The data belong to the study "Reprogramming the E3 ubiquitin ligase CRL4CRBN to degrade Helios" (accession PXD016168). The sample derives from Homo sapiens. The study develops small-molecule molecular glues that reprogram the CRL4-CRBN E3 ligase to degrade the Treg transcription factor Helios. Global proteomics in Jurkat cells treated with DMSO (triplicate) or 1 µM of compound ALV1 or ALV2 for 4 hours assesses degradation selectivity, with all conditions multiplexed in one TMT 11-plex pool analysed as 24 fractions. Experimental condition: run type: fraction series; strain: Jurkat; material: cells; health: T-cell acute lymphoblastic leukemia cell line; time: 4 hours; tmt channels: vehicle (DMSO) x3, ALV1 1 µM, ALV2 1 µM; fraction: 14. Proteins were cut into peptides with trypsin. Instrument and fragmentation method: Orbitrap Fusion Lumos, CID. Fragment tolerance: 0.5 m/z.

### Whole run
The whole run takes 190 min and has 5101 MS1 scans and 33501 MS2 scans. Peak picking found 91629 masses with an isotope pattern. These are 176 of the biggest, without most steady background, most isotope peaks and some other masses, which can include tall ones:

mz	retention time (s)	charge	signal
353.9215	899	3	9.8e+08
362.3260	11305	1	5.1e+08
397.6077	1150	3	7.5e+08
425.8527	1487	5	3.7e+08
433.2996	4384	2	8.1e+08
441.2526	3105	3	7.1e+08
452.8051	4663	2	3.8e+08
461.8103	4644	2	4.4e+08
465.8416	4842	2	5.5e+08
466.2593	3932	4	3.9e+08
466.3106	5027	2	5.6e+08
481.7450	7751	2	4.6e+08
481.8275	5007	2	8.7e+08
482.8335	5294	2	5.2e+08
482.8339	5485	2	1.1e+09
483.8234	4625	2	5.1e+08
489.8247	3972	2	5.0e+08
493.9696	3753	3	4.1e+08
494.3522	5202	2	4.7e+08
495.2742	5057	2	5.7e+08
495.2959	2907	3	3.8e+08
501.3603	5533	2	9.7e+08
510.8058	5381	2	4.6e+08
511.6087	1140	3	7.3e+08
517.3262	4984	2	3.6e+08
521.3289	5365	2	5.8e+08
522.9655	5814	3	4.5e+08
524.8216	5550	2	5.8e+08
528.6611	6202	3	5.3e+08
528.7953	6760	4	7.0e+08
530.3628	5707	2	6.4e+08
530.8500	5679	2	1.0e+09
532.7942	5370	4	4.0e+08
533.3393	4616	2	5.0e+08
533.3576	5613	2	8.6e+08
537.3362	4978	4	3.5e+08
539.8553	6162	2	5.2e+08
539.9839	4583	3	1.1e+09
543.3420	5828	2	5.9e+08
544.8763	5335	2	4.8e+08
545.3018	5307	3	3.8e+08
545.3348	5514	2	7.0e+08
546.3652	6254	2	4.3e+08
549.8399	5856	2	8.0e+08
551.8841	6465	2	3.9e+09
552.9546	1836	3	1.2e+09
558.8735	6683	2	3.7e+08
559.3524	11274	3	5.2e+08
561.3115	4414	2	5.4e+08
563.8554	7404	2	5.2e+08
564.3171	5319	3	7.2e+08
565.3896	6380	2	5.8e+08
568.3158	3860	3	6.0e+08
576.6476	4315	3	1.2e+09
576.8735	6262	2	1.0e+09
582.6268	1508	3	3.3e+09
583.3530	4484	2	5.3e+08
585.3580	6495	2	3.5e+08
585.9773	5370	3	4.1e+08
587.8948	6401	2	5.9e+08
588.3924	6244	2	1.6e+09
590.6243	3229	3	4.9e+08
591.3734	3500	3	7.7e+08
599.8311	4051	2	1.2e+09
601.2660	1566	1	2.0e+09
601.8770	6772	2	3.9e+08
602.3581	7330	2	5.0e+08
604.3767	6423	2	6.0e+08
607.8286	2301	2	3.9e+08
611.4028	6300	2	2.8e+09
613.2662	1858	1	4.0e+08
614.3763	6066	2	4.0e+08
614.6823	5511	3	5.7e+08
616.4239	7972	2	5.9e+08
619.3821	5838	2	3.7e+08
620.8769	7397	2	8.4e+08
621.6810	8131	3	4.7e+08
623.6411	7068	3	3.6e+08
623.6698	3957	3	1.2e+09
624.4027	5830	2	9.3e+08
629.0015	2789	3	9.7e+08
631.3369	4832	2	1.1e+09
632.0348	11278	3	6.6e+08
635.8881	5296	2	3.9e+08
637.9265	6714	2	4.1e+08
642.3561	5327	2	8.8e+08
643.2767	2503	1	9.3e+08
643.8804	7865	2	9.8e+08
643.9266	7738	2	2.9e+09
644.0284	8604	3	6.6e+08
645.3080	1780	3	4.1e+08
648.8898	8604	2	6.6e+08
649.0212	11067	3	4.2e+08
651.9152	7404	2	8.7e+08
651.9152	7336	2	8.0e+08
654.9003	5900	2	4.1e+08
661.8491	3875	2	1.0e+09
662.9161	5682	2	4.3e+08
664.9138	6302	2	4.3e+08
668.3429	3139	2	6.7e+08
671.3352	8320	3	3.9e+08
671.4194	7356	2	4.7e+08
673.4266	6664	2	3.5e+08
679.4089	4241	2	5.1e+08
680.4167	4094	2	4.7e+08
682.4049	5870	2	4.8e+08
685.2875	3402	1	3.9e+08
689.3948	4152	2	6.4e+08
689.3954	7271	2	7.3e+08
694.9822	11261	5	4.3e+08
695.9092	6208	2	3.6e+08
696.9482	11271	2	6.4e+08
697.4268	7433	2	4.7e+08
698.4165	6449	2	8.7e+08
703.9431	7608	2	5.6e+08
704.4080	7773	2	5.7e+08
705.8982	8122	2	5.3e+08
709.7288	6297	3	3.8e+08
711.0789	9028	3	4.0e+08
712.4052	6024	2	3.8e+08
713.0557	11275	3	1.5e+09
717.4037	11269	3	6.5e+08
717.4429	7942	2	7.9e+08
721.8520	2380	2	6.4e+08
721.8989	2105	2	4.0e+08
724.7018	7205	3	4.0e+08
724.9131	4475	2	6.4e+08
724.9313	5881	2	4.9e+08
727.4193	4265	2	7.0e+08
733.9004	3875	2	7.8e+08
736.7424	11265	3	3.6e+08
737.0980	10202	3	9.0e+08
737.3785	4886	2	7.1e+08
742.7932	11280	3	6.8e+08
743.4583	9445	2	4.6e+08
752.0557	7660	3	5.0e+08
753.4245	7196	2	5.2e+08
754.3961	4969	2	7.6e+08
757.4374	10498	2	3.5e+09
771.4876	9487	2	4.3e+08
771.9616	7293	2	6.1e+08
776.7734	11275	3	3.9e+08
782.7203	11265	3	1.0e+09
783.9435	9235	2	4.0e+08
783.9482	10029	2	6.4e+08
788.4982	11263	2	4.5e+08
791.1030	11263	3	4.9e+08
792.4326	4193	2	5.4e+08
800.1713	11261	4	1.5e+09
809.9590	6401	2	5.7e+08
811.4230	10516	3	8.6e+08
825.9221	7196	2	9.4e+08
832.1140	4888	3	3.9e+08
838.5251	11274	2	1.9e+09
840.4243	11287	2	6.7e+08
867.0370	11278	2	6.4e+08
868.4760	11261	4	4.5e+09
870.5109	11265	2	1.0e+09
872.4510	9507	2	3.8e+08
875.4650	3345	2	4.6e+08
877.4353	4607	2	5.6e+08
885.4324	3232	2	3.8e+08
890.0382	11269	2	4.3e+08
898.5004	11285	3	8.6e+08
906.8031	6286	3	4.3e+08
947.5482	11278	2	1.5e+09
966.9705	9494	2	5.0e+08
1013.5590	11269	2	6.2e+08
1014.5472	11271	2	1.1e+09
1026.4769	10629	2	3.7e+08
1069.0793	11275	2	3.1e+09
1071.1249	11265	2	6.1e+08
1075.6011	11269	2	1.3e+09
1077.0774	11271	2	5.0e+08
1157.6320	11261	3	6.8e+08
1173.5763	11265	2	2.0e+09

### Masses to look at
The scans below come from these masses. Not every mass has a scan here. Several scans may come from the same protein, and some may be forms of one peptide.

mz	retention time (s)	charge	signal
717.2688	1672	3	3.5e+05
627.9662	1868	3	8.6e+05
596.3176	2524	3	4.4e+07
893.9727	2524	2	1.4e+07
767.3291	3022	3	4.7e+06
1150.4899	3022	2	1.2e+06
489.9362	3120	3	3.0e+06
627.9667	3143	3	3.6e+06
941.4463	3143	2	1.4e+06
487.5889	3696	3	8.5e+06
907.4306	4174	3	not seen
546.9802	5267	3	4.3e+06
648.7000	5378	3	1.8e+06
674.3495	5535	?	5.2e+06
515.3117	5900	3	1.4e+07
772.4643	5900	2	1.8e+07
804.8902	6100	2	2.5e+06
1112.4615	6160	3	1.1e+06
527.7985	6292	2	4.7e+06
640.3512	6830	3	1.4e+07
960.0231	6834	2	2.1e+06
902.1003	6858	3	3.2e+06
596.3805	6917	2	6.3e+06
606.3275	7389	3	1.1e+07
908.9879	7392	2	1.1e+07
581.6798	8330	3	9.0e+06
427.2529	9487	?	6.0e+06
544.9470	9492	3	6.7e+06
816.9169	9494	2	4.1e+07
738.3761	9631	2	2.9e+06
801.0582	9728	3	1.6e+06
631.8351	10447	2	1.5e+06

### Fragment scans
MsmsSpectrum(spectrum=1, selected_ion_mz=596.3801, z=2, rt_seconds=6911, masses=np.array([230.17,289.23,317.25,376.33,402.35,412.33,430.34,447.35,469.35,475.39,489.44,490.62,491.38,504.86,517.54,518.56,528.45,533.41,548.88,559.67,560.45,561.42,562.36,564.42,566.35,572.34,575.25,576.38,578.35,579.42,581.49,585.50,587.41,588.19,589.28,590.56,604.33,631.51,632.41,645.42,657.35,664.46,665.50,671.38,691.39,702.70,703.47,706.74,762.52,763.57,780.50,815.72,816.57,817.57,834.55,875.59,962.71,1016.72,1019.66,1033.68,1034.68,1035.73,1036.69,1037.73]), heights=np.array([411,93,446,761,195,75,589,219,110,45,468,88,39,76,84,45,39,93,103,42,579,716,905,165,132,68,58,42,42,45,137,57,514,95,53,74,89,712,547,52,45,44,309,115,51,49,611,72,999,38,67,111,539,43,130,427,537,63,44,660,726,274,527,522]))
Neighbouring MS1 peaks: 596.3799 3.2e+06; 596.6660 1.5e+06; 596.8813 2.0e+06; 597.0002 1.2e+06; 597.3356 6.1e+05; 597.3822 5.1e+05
Peak labels:
| m/z | ion |
|---|---|
| 289.23 | a1 |
| 317.25 | b1 |
| 376.33 | y1 |
| 402.35 | a2 |
| 412.33 | b2-18 |
| 430.34 | b2 |
| 489.44 | y2 |
| 490.62 | y2 M+1 |
| 533.41 | a3 |
| 560.45 | y3 |
| 561.42 | b3 |
| 587.41 | precursor-18^2 |
| 631.51 | y4 |
| 703.47 | b5 |
| 762.52 | y5 |
| 763.57 | y5 M+1 |
| 816.57 | b6 |
| 817.57 | b6 M+1 |
| 875.59 | y6 |
Shortlist:
  (+229.16)-SIMAALK(+229.16), 0.99
Source protein: Isoform 3 of DNA ligase 1 (LIG1, P18858-3)

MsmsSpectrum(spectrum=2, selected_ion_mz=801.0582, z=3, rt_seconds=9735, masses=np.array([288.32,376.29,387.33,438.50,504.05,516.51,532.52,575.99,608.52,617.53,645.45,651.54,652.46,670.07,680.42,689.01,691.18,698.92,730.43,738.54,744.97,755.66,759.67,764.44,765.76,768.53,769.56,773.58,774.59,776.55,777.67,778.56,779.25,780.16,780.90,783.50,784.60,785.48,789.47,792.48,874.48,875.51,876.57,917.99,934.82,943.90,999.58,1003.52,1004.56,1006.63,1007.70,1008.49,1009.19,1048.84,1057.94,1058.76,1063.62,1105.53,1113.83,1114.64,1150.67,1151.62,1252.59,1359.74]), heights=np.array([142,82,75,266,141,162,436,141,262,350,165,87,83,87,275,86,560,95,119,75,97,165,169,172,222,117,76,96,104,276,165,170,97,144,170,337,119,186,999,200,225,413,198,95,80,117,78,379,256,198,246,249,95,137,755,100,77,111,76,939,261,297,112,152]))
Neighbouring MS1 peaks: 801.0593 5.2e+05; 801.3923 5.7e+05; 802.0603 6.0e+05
Peak labels:
| m/z | ion |
|---|---|
| 288.32 | y2 |
| 387.33 | y3 |
| 516.51 | y4 |
| 532.52 | b8^2 |
| 575.99 | y9^2 or b9^2 |
| 617.53 | b10-18^2 or y10-18^2 |
| 645.45 | b4 |
| 670.07 | y11^2 |
| 691.18 | b11-18^2 |
| 776.55 | b5 |
| 777.67 | b5 M+1 |
| 874.48 | y7 |
| 875.51 | b6 |
| 876.57 | b6 M+1 |
| 1003.52 | y8 |
| 1004.56 | y8 M+1 |
| 1006.63 | b7 |
| 1057.94 | b17^2 |
| 1063.62 | b8 |
| 1150.67 | b9 or y9 |
Shortlist:
  (+229.16)-SVTQMVMGSTFEDDQEVIR, 0.99
Source protein: Cytochrome P450 20A1 (CYP20A1, Q6UW02)

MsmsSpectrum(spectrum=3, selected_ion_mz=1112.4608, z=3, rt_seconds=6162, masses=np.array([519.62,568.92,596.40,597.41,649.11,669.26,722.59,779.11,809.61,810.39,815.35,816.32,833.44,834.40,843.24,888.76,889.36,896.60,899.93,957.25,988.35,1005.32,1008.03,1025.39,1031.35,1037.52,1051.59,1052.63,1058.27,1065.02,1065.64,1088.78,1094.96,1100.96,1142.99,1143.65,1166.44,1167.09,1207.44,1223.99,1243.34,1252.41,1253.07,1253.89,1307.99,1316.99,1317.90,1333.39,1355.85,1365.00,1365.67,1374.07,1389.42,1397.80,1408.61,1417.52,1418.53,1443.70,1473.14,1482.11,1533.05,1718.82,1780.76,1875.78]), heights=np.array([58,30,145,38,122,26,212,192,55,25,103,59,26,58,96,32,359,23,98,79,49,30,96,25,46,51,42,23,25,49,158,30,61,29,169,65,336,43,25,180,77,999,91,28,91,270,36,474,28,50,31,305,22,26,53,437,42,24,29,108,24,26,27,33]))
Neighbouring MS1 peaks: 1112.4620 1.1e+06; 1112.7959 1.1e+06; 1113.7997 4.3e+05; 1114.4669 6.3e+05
Peak labels:
| m/z | ion |
|---|---|
| 568.92 | y10^2 |
| 596.40 | y5 |
| 597.41 | y5 M+1 |
| 649.11 | y11^2 |
| 722.59 | y12^2 |
| 779.11 | y13^2 |
| 815.35 | b7-18 |
| 833.44 | b7 |
| 843.24 | y14^2 |
| 899.93 | y15^2 |
| 957.25 | y16^2 |
| 1005.32 | b9 |
| 1037.52 | y9 |
| 1065.02 | y18^2 |
| 1166.44 | y20^2 |
| 1207.44 | b11 |
| 1223.99 | y21^2 |
| 1252.41 | y22^2 |
| 1307.99 | y23-18^2 or y23-17^2 |
| 1316.99 | y23^2 |
| 1374.07 | y24^2 |
| 1417.52 | y25^2 |
| 1443.70 | y12 |
| 1482.11 | y26^2 |
Shortlist:
  EDEESNEGDSDDTDLQIFC(+57.02)VSC(+57.02)GHPINPR, 0.99
Source protein: CXXC-type zinc finger protein 1 (CXXC1, Q9P0U4)

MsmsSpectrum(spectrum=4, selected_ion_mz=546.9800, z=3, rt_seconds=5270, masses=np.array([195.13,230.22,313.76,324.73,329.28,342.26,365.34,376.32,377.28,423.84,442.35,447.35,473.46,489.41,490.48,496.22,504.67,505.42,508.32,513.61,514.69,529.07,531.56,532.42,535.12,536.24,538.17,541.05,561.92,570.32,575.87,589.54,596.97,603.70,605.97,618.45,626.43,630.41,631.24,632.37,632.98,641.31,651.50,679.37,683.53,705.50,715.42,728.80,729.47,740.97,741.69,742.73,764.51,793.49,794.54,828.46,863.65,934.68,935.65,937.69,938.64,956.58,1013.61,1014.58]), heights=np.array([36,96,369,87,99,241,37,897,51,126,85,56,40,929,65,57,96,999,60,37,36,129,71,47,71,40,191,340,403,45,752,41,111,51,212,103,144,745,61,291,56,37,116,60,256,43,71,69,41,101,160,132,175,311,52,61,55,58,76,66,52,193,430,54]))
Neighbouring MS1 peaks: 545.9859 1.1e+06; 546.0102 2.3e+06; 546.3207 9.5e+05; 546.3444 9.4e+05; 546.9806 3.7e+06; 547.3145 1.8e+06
Peak labels:
| m/z | ion |
|---|---|
| 313.76 | y3^2 |
| 342.26 | y4^2 |
| 376.32 | y1 |
| 377.28 | y1 M+1 |
| 423.84 | y5^2 |
| 489.41 | y2 |
| 490.48 | y2 M+1 |
| 505.42 | y6^2 |
| 541.05 | precursor-18^3 |
| 575.87 | b8^2 |
| 626.43 | y3 |
| 630.41 | b4 |
| 631.24 | b4 M+1 |
| 632.37 | b9^2 |
| 683.53 | y4 |
| 793.49 | b5 |
| 794.54 | b5 M+1 |
| 956.58 | b6 |
| 1013.61 | b7 |
| 1014.58 | b7 M+1 |
Shortlist:
  (+229.16)-TIADYYGHLK(+229.16), 0.99
Source protein: DEP domain-containing protein 1B (DEPDC1B, Q8WUY9)

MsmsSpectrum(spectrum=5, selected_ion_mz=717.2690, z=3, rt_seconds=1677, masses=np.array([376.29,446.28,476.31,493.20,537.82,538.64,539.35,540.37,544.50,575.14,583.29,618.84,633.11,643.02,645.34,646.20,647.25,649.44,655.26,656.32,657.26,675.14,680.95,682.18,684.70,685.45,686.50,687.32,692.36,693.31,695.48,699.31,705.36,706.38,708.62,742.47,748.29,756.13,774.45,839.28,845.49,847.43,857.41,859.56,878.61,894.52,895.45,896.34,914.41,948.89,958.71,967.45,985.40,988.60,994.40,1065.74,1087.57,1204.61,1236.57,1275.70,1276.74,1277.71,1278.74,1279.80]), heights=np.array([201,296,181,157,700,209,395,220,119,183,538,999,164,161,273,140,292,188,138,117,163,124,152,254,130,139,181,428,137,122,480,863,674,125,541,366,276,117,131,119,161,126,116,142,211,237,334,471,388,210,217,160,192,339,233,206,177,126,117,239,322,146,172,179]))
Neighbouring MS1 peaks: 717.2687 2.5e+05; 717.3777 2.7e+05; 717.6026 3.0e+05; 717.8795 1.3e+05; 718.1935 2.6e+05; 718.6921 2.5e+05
Peak labels:
| m/z | ion |
|---|---|
| 376.29 | y4-18 |
| 476.31 | b2 |
| 618.84 | b9^2 |
| 647.25 | b10^2 |
| 655.26 | y6 |
| 687.32 | b4 |
| 742.47 | y7 |
| 748.29 | b12^2 |
| 839.28 | y8-18 |
| 847.43 | b5 |
| 857.41 | y8 |
| 914.41 | y9 |
| 985.40 | y10 |
| 994.40 | b16^2 |
| 1236.57 | b9 |
Shortlist:
  (+229.16)-MDPNC(+57.02)SC(+57.02)AAGDSC(+57.02)TC(+57.02)AGS, 0.90
Source protein: Metallothionein-2 (MT2A, P02795)

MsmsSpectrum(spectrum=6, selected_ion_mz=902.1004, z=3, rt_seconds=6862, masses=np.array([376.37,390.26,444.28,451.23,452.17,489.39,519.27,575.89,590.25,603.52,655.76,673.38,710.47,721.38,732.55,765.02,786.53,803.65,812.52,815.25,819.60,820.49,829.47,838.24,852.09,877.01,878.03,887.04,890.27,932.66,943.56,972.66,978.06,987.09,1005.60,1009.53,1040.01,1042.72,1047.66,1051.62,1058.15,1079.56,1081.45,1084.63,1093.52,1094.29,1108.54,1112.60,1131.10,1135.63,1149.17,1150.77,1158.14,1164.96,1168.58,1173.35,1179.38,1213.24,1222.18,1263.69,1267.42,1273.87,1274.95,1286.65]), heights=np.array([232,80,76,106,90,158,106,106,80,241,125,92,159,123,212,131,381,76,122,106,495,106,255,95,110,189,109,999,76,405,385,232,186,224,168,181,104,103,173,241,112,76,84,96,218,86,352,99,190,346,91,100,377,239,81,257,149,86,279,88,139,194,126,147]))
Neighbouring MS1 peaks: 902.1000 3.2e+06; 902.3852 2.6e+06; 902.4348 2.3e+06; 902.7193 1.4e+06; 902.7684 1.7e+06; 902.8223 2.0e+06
Peak labels:
| m/z | ion |
|---|---|
| 376.37 | y1 |
| 444.28 | b2 |
| 489.39 | y2 |
| 575.89 | b7^2 |
| 603.52 | y3 |
| 721.38 | b9^2 |
| 732.55 | y4 |
| 765.02 | b10^2 |
| 819.60 | y5 |
| 820.49 | y5 M+1 |
| 829.47 | b11^2 |
| 887.04 | b12^2 |
| 932.66 | y6 |
| 943.56 | b13^2 |
| 978.06 | b14-18^2 |
| 987.09 | b14^2 |
| 1042.72 | b15-18^2 |
| 1047.66 | y7 |
| 1051.62 | b15^2 |
| 1108.54 | b16^2 |
| 1131.10 | y16^2 |
| 1150.77 | b7 |
| 1263.69 | y9 |
Shortlist:
  (+229.16)-VDREYEEC(+57.02)MSEDLSENIK(+229.16), 0.99
Source protein: Kinetochore protein NDC80 homolog (NDC80, O14777)

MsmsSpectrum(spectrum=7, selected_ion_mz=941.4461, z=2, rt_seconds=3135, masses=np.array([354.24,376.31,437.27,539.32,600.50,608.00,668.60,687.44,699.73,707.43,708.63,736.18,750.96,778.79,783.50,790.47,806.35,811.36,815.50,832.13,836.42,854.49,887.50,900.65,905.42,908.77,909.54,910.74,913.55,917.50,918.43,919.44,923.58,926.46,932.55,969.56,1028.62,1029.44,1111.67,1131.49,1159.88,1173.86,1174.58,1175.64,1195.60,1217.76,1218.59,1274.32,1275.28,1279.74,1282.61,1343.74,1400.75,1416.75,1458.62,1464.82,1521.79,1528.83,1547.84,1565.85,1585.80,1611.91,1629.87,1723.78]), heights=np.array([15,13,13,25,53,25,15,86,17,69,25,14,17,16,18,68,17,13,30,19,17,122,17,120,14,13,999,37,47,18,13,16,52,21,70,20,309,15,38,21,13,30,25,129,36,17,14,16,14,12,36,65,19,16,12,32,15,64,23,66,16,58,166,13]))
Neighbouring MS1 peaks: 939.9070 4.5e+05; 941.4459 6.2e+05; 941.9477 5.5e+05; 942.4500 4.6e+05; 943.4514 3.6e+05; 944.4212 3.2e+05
Peak labels:
| m/z | ion |
|---|---|
| 354.24 | y3 |
| 539.32 | y5 |
| 600.50 | b3 |
| 687.44 | b4 |
| 707.43 | y7 |
| 708.63 | y7 M+1 |
| 854.49 | y8 |
| 913.55 | b6 |
| 932.55 | precursor-18^2 |
| 1028.62 | b7 |
| 1029.44 | b7 M+1 |
| 1175.64 | b8 |
| 1195.60 | y11 |
| 1282.61 | y12 |
| 1343.74 | b10 |
| 1400.75 | b11 |
| 1528.83 | b12 |
| 1611.91 | b13-18 |
| 1629.87 | b13 |
Shortlist:
  (+229.16)-LQESPEDM(+15.99)PAGQTPH, 0.99
Source protein: DNA replication licensing factor MCM4 (MCM4, P33991)

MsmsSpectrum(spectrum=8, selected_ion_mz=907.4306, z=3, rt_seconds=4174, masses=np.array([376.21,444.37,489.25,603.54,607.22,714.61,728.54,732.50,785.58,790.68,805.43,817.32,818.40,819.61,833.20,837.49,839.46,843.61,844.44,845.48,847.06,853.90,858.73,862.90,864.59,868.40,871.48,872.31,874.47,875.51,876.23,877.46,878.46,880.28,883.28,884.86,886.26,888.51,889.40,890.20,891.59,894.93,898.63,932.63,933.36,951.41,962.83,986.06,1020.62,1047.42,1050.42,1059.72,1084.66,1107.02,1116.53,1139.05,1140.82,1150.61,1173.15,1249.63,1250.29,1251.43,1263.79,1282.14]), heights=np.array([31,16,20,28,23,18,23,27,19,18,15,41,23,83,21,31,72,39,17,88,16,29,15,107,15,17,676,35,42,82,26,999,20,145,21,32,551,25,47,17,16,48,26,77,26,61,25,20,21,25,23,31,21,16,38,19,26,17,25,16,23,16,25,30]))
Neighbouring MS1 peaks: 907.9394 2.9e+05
Against scan 6, the neutral mass is about 15.99 Da heavier. Recurring here: scan 6's y1, y3, y4, y5, y6 and y9. Moved by the same mass, divided by the ion's charge: that scan's b11^2 to 837.49, b12^2 to 894.93, b13^2 to 951.41, b15^2 to 1059.72, b16^2 to 1116.53.
Peak labels:
| m/z | ion |
|---|---|
| 376.21 | y1 |
| 603.54 | y3 |
| 732.50 | y4 |
| 819.61 | y5 |
| 837.49 | b11^2 |
| 874.47 | b5-18 |
| 875.51 | b5-17 |
| 886.26 | b12-18^2 |
| 894.93 | b12^2 |
| 932.63 | y6 |
| 951.41 | b13^2 |
| 1059.72 | b15^2 |
| 1116.53 | b16^2 |
| 1173.15 | b17^2 |
| 1263.79 | y9 |
Shortlist:
  (+229.16)-VDREYEEC(+57.02)M(+15.99)SEDLSENIK(+229.16), 0.99
Source protein: Kinetochore protein NDC80 homolog (NDC80, O14777)

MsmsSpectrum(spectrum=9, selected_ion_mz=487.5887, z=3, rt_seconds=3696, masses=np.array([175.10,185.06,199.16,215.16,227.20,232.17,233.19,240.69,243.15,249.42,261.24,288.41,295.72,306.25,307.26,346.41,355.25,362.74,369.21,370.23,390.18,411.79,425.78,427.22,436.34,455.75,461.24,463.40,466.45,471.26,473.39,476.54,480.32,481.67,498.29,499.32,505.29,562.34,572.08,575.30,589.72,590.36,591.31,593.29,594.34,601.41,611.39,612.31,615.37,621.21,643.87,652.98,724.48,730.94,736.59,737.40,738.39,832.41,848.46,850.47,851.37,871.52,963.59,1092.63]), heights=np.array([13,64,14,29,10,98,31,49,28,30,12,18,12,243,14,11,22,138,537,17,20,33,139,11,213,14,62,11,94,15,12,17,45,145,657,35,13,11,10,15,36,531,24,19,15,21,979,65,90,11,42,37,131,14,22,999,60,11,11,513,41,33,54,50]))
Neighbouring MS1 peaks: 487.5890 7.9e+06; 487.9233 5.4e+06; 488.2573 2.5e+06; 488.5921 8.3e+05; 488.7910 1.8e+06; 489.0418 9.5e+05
Peak labels:
| m/z | ion |
|---|---|
| 185.06 | y3^2 |
| 215.16 | y2-17 |
| 232.17 | y2 |
| 306.25 | y5^2 |
| 362.74 | y6^2 |
| 369.21 | y3 |
| 370.23 | y3 M+1 |
| 390.18 | b1 |
| 425.78 | b5^2 |
| 436.34 | y7^2 |
| 461.24 | b2 |
| 480.32 | y4-18 |
| 481.67 | precursor-18^3 |
| 498.29 | y4 |
| 499.32 | y4 M+1 |
| 590.36 | b3 |
| 591.31 | b3 M+1 |
| 611.39 | y5 |
| 612.31 | y5 M+1 |
| 615.37 | b8^2 |
| 643.87 | b9^2 |
| 724.48 | y6 |
| 737.40 | b4 |
| 738.39 | b4 M+1 |
| 850.47 | b5 |
| 851.37 | b5 M+1 |
| 871.52 | y7 |
| 963.59 | b6 |
| 1092.63 | b7 |
Shortlist:
  (+229.16)-C(+57.02)AEFILEHGR, 0.99
Source protein: Rho GTPase-activating protein 25 (ARHGAP25, P42331)

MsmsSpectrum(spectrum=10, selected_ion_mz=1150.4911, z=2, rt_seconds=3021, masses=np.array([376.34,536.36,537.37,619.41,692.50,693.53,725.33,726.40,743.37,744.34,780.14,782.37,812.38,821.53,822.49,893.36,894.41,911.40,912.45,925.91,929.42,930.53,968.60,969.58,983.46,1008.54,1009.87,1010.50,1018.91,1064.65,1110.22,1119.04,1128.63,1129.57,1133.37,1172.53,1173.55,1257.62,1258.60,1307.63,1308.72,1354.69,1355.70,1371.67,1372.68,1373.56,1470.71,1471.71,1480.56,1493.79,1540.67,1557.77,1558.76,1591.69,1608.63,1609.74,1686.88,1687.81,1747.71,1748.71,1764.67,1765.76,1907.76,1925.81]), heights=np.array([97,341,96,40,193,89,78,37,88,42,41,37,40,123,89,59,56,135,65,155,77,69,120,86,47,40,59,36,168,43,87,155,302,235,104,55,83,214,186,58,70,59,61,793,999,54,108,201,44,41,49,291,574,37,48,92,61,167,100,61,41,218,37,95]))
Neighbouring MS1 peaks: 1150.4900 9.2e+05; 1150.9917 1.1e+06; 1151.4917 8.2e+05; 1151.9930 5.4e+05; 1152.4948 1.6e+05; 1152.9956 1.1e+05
Peak labels:
| m/z | ion |
|---|---|
| 376.34 | y1 |
| 536.36 | y2 |
| 537.37 | y2 M+1 |
| 692.50 | y4 |
| 693.53 | y4 M+1 |
| 725.33 | b6-18 |
| 726.40 | b6-18 M+1 |
| 743.37 | b6 |
| 744.34 | b6 M+1 |
| 812.38 | b7-18 |
| 821.53 | y5 |
| 911.40 | b8-18 |
| 929.42 | b8 |
| 968.60 | y6 |
| 969.58 | y6 M+1 |
| 1018.91 | y15^2 |
| 1128.63 | y7 |
| 1129.57 | y7 M+1 |
| 1172.53 | b10 |
| 1257.62 | y8 |
| 1258.60 | y8 M+1 |
| 1354.69 | y9-17 |
| 1355.70 | y9-17 M+1 |
| 1371.67 | y9 |
| 1470.71 | y10 |
| 1540.67 | y11-17 |
| 1557.77 | y11 |
| 1591.69 | b13-17 |
| 1608.63 | b13 |
| 1686.88 | y12 |
| 1747.71 | b15-17 |
| 1748.71 | b15-17 M+1 |
| 1764.67 | b15 |
| 1907.76 | b16-17 |
Shortlist:
  TYADYESVNEC(+57.02)M(+15.99)EGVC(+57.02)K(+229.16), 0.99
Source protein: Enhancer of rudimentary homolog (ERH, P84090)

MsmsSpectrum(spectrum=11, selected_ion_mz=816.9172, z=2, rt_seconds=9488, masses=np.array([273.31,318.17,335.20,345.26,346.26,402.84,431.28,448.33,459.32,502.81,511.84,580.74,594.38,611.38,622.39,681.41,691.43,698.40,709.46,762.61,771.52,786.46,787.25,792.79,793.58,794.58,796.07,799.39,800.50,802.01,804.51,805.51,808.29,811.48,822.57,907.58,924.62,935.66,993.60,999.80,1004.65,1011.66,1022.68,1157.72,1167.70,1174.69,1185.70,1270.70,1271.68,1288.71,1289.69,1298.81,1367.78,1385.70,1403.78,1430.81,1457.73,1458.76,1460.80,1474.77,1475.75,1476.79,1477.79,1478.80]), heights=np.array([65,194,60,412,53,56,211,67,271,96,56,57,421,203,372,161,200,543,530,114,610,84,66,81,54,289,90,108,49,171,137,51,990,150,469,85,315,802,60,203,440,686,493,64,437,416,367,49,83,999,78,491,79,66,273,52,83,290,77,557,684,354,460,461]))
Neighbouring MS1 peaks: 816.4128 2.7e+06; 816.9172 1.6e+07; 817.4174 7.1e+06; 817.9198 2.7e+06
Peak labels:
| m/z | ion |
|---|---|
| 318.17 | y2-17 |
| 335.20 | y2 |
| 345.26 | b1 |
| 431.28 | a2 or y3-17 |
| 448.33 | y3 |
| 459.32 | b2 |
| 594.38 | a3 |
| 611.38 | y4 |
| 622.39 | b3 |
| 681.41 | a4 or y5-17 |
| 691.43 | b4-18 |
| 698.40 | y5 |
| 709.46 | b4 |
| 794.58 | y6-17 or a5 |
| 804.51 | b5-18 |
| 808.29 | precursor-18^2 |
| 811.48 | y6 |
| 822.57 | b5 |
| 907.58 | y7-17 or a6 |
| 924.62 | y7 |
| 935.66 | b6 |
| 993.60 | y8-18 |
| 1004.65 | b7-18 |
| 1011.66 | y8 |
| 1022.68 | b7 |
| 1167.70 | b8-18 |
| 1174.69 | y9 |
| 1185.70 | b8 |
| 1270.70 | y10-18 |
| 1271.68 | y10-17 |
| 1288.71 | y10 |
| 1289.69 | y10 M+1 |
| 1298.81 | b9 |
| 1430.81 | a10 |
| 1458.76 | b10 |
Shortlist:
  (+229.16)-DNYSLLSYIC(+57.02)R, 0.99
Source protein: Rho GTPase-activating protein 25 (ARHGAP25, P42331)

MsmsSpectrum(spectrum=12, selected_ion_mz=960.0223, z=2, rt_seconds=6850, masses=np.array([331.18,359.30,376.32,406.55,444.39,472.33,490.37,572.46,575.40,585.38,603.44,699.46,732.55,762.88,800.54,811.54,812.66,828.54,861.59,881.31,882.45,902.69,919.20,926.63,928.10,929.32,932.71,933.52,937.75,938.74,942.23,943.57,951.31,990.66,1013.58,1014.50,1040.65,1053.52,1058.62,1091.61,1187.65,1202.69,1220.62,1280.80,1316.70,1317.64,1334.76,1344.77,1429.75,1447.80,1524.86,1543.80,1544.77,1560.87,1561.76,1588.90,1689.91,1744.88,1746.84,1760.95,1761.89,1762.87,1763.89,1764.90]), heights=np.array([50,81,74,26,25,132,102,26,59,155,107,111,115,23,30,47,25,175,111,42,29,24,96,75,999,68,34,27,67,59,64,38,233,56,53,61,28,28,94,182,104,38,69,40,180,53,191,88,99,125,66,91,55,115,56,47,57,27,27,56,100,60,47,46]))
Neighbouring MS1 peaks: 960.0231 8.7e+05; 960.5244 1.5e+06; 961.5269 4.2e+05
Peak labels:
| m/z | ion |
|---|---|
| 331.18 | a1 |
| 359.30 | b1 |
| 376.32 | y1 |
| 444.39 | a2 |
| 472.33 | b2 |
| 490.37 | y2 |
| 585.38 | b3 |
| 603.44 | y3 |
| 699.46 | b4 |
| 732.55 | y4 |
| 800.54 | a5 |
| 811.54 | b5-17 |
| 812.66 | b5-17 M+1 |
| 828.54 | b5 |
| 861.59 | y5 |
| 951.31 | precursor-18^2 |
| 990.66 | y6 |
| 1040.65 | b7-18 |
| 1058.62 | b7 |
| 1091.61 | y7 |
| 1187.65 | b8 |
| 1202.69 | y8-18 |
| 1220.62 | y8 |
| 1316.70 | b9 |
| 1334.76 | y9 |
| 1429.75 | b10 |
| 1447.80 | y10 |
| 1543.80 | b11 |
| 1544.77 | b11 M+1 |
| 1560.87 | y11 |
| 1561.76 | y11 M+1 |
Shortlist:
  (+229.16)-ELLNETEEEINK(+229.16), 0.99
Source protein: Kinetochore protein NDC80 homolog (NDC80, O14777)

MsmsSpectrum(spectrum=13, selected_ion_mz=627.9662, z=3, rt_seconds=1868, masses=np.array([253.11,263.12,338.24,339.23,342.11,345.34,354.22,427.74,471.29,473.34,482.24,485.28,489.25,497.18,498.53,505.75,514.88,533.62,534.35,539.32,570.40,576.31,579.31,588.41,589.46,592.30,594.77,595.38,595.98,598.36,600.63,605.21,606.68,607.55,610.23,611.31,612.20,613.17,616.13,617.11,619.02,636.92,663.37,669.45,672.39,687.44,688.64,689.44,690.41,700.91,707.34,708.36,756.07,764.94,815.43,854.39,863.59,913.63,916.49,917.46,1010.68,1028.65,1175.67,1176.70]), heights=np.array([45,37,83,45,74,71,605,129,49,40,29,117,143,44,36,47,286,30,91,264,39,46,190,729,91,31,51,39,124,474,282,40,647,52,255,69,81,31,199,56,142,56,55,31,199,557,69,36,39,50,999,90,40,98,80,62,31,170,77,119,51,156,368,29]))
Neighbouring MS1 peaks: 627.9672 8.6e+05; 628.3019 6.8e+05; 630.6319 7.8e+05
The same neutral mass as scan 7, in a different charge state, but 21 min earlier. Recurring here: scan 7's b4, b6, b7, b8, y3, y5, y7 and y8.
Peak labels:
| m/z | ion |
|---|---|
| 253.11 | y2 |
| 354.22 | y3 |
| 427.74 | y8^2 |
| 471.29 | b2 |
| 482.24 | y4 |
| 485.28 | y9^2 |
| 514.88 | b7^2 |
| 539.32 | y5 |
| 579.31 | b8-18^2 |
| 588.41 | b8^2 |
| 592.30 | y6-18 |
| 598.36 | y11^2 |
| 600.63 | b3 |
| 610.23 | y6 |
| 611.31 | y6 M+1 |
| 636.92 | b9^2 |
| 669.45 | b4-18 |
| 672.39 | b10^2 |
| 687.44 | b4 |
| 688.64 | b4 M+1 |
| 690.41 | y7-17 |
| 700.91 | b11^2 |
| 707.34 | y7 |
| 708.36 | y7 M+1 |
| 764.94 | b12^2 |
| 815.43 | b13^2 |
| 854.39 | y8 |
| 913.63 | b6 |
| 1028.65 | b7 |
| 1175.67 | b8 |
| 1176.70 | b8 M+1 |
Shortlist:
  (+229.16)-LQESPEDM(+15.99)PAGQTPH, 0.99
Source protein: DNA replication licensing factor MCM4 (MCM4, P33991)

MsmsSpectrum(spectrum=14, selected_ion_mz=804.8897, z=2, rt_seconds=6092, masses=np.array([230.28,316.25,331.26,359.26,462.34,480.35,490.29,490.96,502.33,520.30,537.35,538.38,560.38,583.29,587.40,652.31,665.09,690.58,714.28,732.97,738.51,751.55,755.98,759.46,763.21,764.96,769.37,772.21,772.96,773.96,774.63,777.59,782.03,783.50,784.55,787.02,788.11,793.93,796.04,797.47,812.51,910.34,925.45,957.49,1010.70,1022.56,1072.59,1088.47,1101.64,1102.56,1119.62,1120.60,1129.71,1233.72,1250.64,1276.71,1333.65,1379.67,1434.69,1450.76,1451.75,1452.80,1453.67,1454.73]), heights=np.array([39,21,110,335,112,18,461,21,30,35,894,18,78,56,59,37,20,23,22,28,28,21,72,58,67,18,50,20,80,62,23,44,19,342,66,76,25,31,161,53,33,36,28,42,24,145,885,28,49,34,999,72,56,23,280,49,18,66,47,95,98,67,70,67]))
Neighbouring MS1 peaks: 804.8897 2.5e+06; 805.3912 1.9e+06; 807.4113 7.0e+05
Peak labels:
| m/z | ion |
|---|---|
| 316.25 | y3-17 |
| 331.26 | a1 |
| 359.26 | b1 |
| 462.34 | a2 or y4-18 |
| 480.35 | y4 |
| 490.29 | b2 |
| 520.30 | y5-17 |
| 537.35 | y5 |
| 538.38 | y5 M+1 |
| 560.38 | y10^2 |
| 587.40 | b3 |
| 652.31 | y6 |
| 796.04 | precursor-18^2 |
| 797.47 | b5 |
| 812.51 | y7 |
| 925.45 | y8 |
| 957.49 | b6 |
| 1022.56 | y9 |
| 1072.59 | b7 |
| 1119.62 | y10 |
| 1120.60 | y10 M+1 |
| 1129.71 | b8 |
| 1250.64 | y11 |
| 1276.71 | b9 |
| 1333.65 | b10 |
| 1434.69 | b11 |
Shortlist:
  (+229.16)-EMPPLC(+57.02)DGFGTR, 0.99
Source protein: DEP domain-containing protein 1B (DEPDC1B, Q8WUY9)

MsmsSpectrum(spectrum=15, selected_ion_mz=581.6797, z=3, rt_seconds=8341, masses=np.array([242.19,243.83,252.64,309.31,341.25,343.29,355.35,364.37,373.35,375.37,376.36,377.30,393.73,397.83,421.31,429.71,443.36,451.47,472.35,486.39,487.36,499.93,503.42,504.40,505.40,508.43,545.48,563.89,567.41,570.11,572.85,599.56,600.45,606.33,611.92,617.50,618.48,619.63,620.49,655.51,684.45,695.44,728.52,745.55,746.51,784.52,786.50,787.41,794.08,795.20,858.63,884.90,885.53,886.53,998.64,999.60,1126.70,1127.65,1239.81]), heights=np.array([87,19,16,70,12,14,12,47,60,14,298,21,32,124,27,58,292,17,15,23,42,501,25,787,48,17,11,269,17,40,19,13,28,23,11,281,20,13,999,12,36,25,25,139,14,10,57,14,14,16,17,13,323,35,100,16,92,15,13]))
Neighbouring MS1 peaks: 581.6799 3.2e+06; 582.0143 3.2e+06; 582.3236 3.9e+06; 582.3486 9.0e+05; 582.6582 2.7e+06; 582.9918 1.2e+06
Peak labels:
| m/z | ion |
|---|---|
| 309.31 | y3^2 |
| 373.35 | y4^2 |
| 376.36 | y1 |
| 377.30 | y1 M+1 |
| 393.73 | b5^2 |
| 429.71 | y5^2 |
| 443.36 | b6^2 |
| 486.39 | y2-18 |
| 487.36 | y2-17 |
| 499.93 | b7^2 |
| 504.40 | y2 |
| 505.40 | y2 M+1 |
| 563.89 | b8^2 |
| 600.45 | y3-17 |
| 617.50 | y3 |
| 618.48 | y3 M+1 |
| 620.49 | b9^2 |
| 684.45 | b10^2 |
| 728.52 | y4-17 |
| 745.55 | y4 |
| 746.51 | y4 M+1 |
| 786.50 | b5 |
| 787.41 | b5 M+1 |
| 858.63 | y5 |
| 885.53 | b6 |
| 886.53 | b6 M+1 |
| 998.64 | b7 |
| 999.60 | b7 M+1 |
| 1126.70 | b8 |
| 1127.65 | b8 M+1 |
| 1239.81 | b9 |
Shortlist:
  (+229.16)-LEGPC(+57.02)VLQIQK(+229.16), 0.99
Source protein: Isoform 3 of Tudor domain-containing protein 3 (TDRD3, Q9H7E2-3)

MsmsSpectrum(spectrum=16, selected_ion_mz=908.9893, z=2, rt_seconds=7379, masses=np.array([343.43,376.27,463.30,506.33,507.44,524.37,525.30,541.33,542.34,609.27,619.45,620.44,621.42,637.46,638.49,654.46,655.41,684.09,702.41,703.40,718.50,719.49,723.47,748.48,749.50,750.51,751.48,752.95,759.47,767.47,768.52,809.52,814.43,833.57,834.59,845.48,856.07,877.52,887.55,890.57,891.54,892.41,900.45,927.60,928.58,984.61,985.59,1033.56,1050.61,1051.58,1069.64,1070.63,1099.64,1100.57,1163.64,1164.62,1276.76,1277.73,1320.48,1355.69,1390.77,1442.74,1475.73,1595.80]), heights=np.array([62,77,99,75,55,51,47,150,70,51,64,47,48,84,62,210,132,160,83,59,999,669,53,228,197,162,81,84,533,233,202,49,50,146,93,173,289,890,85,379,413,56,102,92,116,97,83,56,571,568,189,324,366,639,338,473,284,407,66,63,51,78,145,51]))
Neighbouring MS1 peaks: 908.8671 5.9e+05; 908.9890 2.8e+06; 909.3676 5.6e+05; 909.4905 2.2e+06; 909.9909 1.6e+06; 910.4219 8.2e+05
Peak labels:
| m/z | ion |
|---|---|
| 376.27 | y1 |
| 463.30 | y2 |
| 524.37 | b5-17 |
| 541.33 | b5 |
| 542.34 | b5 M+1 |
| 621.42 | y4 |
| 637.46 | b6-17 |
| 654.46 | b6 |
| 718.50 | y5 |
| 767.47 | b7 |
| 833.57 | y6 |
| 834.59 | y6 M+1 |
| 890.57 | y7 |
| 927.60 | b8 |
| 984.61 | b9 |
| 1033.56 | y8-17 |
| 1050.61 | y8 |
| 1099.64 | b10 |
| 1163.64 | y9 |
| 1276.76 | y10 |
Shortlist:
  AEINILLC(+57.02)GDPGTSK(+229.16), 0.99
Source protein: DNA replication licensing factor MCM4 (MCM4, P33991)

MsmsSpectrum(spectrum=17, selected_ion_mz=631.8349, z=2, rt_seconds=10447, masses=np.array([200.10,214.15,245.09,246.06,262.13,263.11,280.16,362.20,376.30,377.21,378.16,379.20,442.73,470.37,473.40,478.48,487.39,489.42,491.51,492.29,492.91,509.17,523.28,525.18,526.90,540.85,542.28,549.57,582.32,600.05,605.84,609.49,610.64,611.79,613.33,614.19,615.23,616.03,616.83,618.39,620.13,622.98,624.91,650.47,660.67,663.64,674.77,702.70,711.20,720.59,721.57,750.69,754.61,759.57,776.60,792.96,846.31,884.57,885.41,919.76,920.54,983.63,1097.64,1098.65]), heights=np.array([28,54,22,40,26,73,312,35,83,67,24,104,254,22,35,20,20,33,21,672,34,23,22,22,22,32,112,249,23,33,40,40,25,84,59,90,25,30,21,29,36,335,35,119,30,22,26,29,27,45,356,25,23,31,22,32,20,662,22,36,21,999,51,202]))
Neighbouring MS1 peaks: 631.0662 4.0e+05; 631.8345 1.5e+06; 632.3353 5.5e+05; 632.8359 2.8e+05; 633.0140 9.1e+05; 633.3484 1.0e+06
Peak labels:
| m/z | ion |
|---|---|
| 262.13 | y2-18 |
| 263.11 | y2-17 |
| 280.16 | y2 |
| 362.20 | y3-17 |
| 379.20 | y3 |
| 487.39 | b3 |
| 542.28 | y4 |
| 613.33 | y5 |
| 622.98 | precursor-18^2 |
| 650.47 | b4 |
| 721.57 | b5 |
| 884.57 | b6 |
| 885.41 | b6 M+1 |
| 983.63 | b7 |
| 1097.64 | b8 |
Shortlist:
  (+229.16)-SLGYAYVNF, 0.99
Source protein: Polyadenylate-binding protein 1 (PABPC1, P11940) (or a close relative)

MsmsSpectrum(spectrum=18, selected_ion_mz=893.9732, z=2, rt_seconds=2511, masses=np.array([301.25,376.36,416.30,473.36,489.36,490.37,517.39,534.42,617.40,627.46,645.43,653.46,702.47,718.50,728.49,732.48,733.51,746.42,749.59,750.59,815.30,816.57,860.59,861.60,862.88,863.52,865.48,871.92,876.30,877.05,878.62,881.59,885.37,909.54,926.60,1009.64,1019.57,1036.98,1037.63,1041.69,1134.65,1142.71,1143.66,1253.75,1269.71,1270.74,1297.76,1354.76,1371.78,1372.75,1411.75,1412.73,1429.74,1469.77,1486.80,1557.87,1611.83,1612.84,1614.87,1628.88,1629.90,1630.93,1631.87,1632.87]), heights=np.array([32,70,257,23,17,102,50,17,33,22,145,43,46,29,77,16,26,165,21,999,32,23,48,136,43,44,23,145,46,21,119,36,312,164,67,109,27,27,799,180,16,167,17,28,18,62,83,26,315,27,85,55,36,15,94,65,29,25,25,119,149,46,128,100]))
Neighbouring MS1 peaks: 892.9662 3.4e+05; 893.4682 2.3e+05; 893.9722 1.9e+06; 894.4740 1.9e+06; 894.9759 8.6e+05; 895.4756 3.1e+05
Peak labels:
| m/z | ion |
|---|---|
| 301.25 | b1 |
| 376.36 | y1 |
| 416.30 | b2 |
| 473.36 | y2-17 |
| 489.36 | a3 |
| 490.37 | y2 |
| 517.39 | b3 |
| 617.40 | a4 |
| 627.46 | b4-18 |
| 645.43 | b4 |
| 653.46 | y3 |
| 718.50 | a5 |
| 728.49 | b5-18 |
| 732.48 | y4-18 |
| 733.51 | y4-17 |
| 746.42 | b5 |
| 750.59 | y4 |
| 860.59 | y5-18 |
| 861.60 | y5-17 |
| 878.62 | y5 |
| 881.59 | a6 |
| 885.37 | precursor-18^2 |
| 909.54 | b6 |
| 1009.64 | a7 |
| 1019.57 | b7-18 |
| 1037.63 | b7 |
| 1041.69 | y6 |
| 1134.65 | b8 |
| 1142.71 | y7 |
| 1143.66 | y7 M+1 |
| 1253.75 | y8-17 |
| 1269.71 | a9 |
| 1270.74 | y8 |
| 1297.76 | b9 |
| 1354.76 | y9-17 |
| 1371.78 | y9 |
| 1372.75 | y9 M+1 |
| 1411.75 | b10 |
| 1412.73 | b10 M+1 |
| 1469.77 | y10-17 |
| 1486.80 | y10 |
Shortlist:
  (+229.16)-ADTQTYQPYNK(+229.16), 0.99
Source protein: Enhancer of rudimentary homolog (ERH, P84090)

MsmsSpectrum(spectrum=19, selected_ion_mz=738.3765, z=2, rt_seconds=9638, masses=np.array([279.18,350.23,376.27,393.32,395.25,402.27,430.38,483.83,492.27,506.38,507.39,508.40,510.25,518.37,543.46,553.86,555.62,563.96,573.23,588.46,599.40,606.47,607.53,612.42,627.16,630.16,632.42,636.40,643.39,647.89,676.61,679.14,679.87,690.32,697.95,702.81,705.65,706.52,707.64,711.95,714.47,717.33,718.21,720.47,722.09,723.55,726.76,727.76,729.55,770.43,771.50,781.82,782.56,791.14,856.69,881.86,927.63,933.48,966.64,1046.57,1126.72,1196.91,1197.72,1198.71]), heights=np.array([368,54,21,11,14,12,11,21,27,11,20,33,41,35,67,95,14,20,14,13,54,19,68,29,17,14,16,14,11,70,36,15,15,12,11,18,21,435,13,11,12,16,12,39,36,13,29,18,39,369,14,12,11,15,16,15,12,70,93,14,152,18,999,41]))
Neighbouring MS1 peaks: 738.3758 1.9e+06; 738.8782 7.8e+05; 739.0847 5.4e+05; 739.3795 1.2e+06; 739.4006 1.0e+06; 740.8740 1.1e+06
Peak labels:
| m/z | ion |
|---|---|
| 279.18 | y2 |
| 350.23 | y3 |
| 492.27 | y4-18 |
| 510.25 | y4 |
| 543.46 | b3 |
| 706.52 | b4 |
| 707.64 | b4 M+1 |
| 729.55 | precursor-18^2 |
| 770.43 | y6 |
| 771.50 | y6 M+1 |
| 933.48 | y7 |
| 966.64 | b6 |
| 1126.72 | b7 |
| 1197.72 | b8 |
| 1198.71 | b8 M+1 |
Shortlist:
  (+229.16)-TVLYPYC(+57.02)APY, 0.99
Source protein: 2',5'-phosphodiesterase 12 (PDE12, Q6L8Q7)

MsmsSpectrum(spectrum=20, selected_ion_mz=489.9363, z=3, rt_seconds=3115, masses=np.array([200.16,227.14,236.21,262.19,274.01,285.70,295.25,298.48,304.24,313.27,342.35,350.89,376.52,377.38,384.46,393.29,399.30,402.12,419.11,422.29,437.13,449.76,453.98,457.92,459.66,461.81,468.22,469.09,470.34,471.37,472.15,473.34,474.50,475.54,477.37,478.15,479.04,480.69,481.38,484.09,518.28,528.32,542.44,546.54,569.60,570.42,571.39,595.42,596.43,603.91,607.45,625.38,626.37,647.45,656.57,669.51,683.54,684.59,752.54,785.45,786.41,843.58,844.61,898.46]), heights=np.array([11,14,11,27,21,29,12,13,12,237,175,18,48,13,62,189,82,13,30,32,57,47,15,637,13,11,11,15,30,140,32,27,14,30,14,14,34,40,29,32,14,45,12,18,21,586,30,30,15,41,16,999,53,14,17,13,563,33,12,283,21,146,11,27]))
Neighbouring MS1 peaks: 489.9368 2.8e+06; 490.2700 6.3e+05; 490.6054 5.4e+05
Peak labels:
| m/z | ion |
|---|---|
| 262.19 | y2 |
| 313.27 | y5^2 |
| 342.35 | b4^2 |
| 393.29 | y6^2 |
| 399.30 | y3 |
| 422.29 | b5^2 |
| 449.76 | y7^2 |
| 471.37 | b2 |
| 528.32 | y4 |
| 570.42 | b3 |
| 571.39 | b3 M+1 |
| 603.91 | b8^2 |
| 625.38 | y5 |
| 626.37 | y5 M+1 |
| 683.54 | b4 |
| 684.59 | b4 M+1 |
| 785.45 | y6 |
| 786.41 | y6 M+1 |
| 843.58 | b5 |
| 844.61 | b5 M+1 |
| 898.46 | y7 |
Shortlist:
  (+229.16)-LQVLC(+57.02)PEHSR, 0.99
Source protein: CXXC-type zinc finger protein 1 (CXXC1, Q9P0U4)

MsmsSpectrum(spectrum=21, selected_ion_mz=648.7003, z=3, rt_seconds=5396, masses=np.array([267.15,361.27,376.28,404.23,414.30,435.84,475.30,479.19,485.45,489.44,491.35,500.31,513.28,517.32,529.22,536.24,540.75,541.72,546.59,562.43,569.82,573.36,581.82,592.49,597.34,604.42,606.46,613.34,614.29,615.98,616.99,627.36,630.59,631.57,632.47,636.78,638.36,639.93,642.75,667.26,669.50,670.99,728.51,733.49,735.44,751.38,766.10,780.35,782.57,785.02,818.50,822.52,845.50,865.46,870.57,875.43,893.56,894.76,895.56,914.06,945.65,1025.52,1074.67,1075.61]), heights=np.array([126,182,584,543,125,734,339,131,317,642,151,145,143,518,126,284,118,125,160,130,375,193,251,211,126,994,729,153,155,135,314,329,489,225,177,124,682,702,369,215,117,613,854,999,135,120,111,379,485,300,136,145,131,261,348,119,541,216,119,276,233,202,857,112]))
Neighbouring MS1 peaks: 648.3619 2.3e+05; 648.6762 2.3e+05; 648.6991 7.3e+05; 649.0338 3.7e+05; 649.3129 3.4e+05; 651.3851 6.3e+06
Peak labels:
| m/z | ion |
|---|---|
| 376.28 | y1 |
| 414.30 | b2 |
| 435.84 | y5^2 |
| 485.45 | b3 |
| 489.44 | y2 |
| 500.31 | y6^2 |
| 581.82 | y7^2 |
| 597.34 | b9-18^2 |
| 604.42 | y3 |
| 606.46 | b9^2 |
| 638.36 | y8^2 |
| 642.75 | precursor-18^3 |
| 669.50 | b5 |
| 670.99 | b10^2 |
| 728.51 | b11^2 |
| 733.49 | y4 |
| 766.10 | y11^2 |
| 782.57 | b6 |
| 785.02 | b12^2 |
| 822.52 | y12^2 |
| 870.57 | y5 |
| 945.65 | b7 |
| 1074.67 | b8 |
| 1075.61 | b8 M+1 |
Shortlist:
  (+229.16)-ALAPSIYEHEDIK(+229.16), 0.99
Source protein: DNA replication licensing factor MCM4 (MCM4, P33991)

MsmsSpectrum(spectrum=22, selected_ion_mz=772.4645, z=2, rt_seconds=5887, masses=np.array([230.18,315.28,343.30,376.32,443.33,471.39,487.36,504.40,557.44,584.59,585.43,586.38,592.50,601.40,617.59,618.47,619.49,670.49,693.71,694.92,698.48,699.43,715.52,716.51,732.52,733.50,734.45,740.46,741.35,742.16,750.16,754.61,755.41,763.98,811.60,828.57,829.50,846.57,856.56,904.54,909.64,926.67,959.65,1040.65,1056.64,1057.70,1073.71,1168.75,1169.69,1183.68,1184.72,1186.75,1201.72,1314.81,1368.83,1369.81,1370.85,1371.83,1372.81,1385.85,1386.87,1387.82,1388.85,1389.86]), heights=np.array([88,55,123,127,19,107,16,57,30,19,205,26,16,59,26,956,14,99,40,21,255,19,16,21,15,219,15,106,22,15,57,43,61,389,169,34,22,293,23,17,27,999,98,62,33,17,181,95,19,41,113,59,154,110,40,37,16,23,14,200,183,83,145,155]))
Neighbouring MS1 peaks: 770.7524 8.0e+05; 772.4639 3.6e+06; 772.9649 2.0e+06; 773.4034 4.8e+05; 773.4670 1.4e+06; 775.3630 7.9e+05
Peak labels:
| m/z | ion |
|---|---|
| 315.28 | a1 |
| 343.30 | b1 |
| 376.32 | y1 |
| 471.39 | b2 |
| 504.40 | y2 |
| 557.44 | a3 |
| 585.43 | b3 |
| 586.38 | b3 M+1 |
| 618.47 | y3 |
| 619.49 | y3 M+1 |
| 670.49 | a4 |
| 698.48 | b4 |
| 699.43 | b4 M+1 |
| 716.51 | y4-17 |
| 733.50 | y4 |
| 734.45 | y4 M+1 |
| 811.60 | b5 |
| 828.57 | y5-18 |
| 846.57 | y5 |
| 909.64 | b6-17 |
| 926.67 | b6 |
| 959.65 | y6 |
| 1040.65 | b7 |
| 1056.64 | y7-17 |
| 1057.70 | y7-17 M+1 |
| 1073.71 | y7 |
| 1168.75 | b8 |
| 1169.69 | b8 M+1 |
| 1183.68 | y8-18 |
| 1184.72 | y8-17 |
| 1201.72 | y8 |
Shortlist:
  (+229.16)-LQNIIDNQK(+229.16), 0.99
Source protein: Kinetochore protein NDC80 homolog (NDC80, O14777)

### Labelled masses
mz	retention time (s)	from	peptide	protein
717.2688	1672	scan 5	(+229.16)-MDPNC(+57.02)SC(+57.02)AAGDSC(+57.02)TC(+57.02)AGS	MT2A
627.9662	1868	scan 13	(+229.16)-LQESPEDM(+15.99)PAGQTPH	MCM4
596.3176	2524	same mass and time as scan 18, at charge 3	(+229.16)-ADTQTYQPYNK(+229.16)	ERH
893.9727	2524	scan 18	(+229.16)-ADTQTYQPYNK(+229.16)	ERH
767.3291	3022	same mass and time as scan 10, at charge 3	TYADYESVNEC(+57.02)M(+15.99)EGVC(+57.02)K(+229.16)	ERH
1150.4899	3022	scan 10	TYADYESVNEC(+57.02)M(+15.99)EGVC(+57.02)K(+229.16)	ERH
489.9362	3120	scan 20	(+229.16)-LQVLC(+57.02)PEHSR	CXXC1
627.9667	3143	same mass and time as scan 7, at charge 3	(+229.16)-LQESPEDM(+15.99)PAGQTPH	MCM4
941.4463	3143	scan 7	(+229.16)-LQESPEDM(+15.99)PAGQTPH	MCM4
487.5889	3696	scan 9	(+229.16)-C(+57.02)AEFILEHGR	ARHGAP25
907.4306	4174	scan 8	(+229.16)-VDREYEEC(+57.02)M(+15.99)SEDLSENIK(+229.16)	NDC80
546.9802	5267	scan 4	(+229.16)-TIADYYGHLK(+229.16)	DEPDC1B
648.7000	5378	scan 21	(+229.16)-ALAPSIYEHEDIK(+229.16)	MCM4
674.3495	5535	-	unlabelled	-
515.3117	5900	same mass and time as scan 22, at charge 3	(+229.16)-LQNIIDNQK(+229.16)	NDC80
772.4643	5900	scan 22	(+229.16)-LQNIIDNQK(+229.16)	NDC80
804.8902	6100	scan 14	(+229.16)-EMPPLC(+57.02)DGFGTR	DEPDC1B
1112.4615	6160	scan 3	EDEESNEGDSDDTDLQIFC(+57.02)VSC(+57.02)GHPINPR	CXXC1
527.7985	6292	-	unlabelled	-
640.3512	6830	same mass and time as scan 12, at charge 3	(+229.16)-ELLNETEEEINK(+229.16)	NDC80
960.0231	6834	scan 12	(+229.16)-ELLNETEEEINK(+229.16)	NDC80
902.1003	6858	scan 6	(+229.16)-VDREYEEC(+57.02)MSEDLSENIK(+229.16)	NDC80
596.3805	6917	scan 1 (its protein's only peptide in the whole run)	(+229.16)-SIMAALK(+229.16)	LIG1 (rests on one peptide)
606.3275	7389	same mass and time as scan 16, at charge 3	AEINILLC(+57.02)GDPGTSK(+229.16)	MCM4
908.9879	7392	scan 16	AEINILLC(+57.02)GDPGTSK(+229.16)	MCM4
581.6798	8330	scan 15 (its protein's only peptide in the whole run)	(+229.16)-LEGPC(+57.02)VLQIQK(+229.16)	TDRD3 (rests on one peptide)
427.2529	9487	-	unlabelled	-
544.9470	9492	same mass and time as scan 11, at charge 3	(+229.16)-DNYSLLSYIC(+57.02)R	ARHGAP25
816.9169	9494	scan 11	(+229.16)-DNYSLLSYIC(+57.02)R	ARHGAP25
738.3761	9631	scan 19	(+229.16)-TVLYPYC(+57.02)APY	PDE12
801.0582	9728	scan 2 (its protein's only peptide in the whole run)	(+229.16)-SVTQMVMGSTFEDDQEVIR	CYP20A1 (rests on one peptide)
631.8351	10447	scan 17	(+229.16)-SLGYAYVNF	PABPC1 (or a close relative)

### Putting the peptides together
- Scans 3 and 20: 2 peptides of CXXC-type zinc finger protein 1 (CXXC1, Q9P0U4). These scans cover residues 468-496 and 545-554 of its 656 residues.
- Scans 4 and 14: 2 peptides of DEP domain-containing protein 1B (DEPDC1B, Q8WUY9). These scans cover residues 274-283 and 342-353 of its 529 residues.
- Scans 6, 8, 12 and 22: 3 peptides of Kinetochore protein NDC80 homolog (NDC80, O14777). These scans cover residues 352-360, 463-474 and 607-624 of its 642 residues.
- Scans 7, 13, 16 and 21: 3 peptides of DNA replication licensing factor MCM4 (MCM4, P33991). These scans cover residues 354-368, 465-477 and 502-516 of its 863 residues.
- Scans 9 and 11: 2 peptides of Rho GTPase-activating protein 25 (ARHGAP25, P42331). These scans cover residues 183-192 and 283-293 of its 645 residues.
- Scans 10 and 18: 2 peptides of Enhancer of rudimentary homolog (ERH, P84090). These scans cover residues 18-34 and 74-84 of its 104 residues.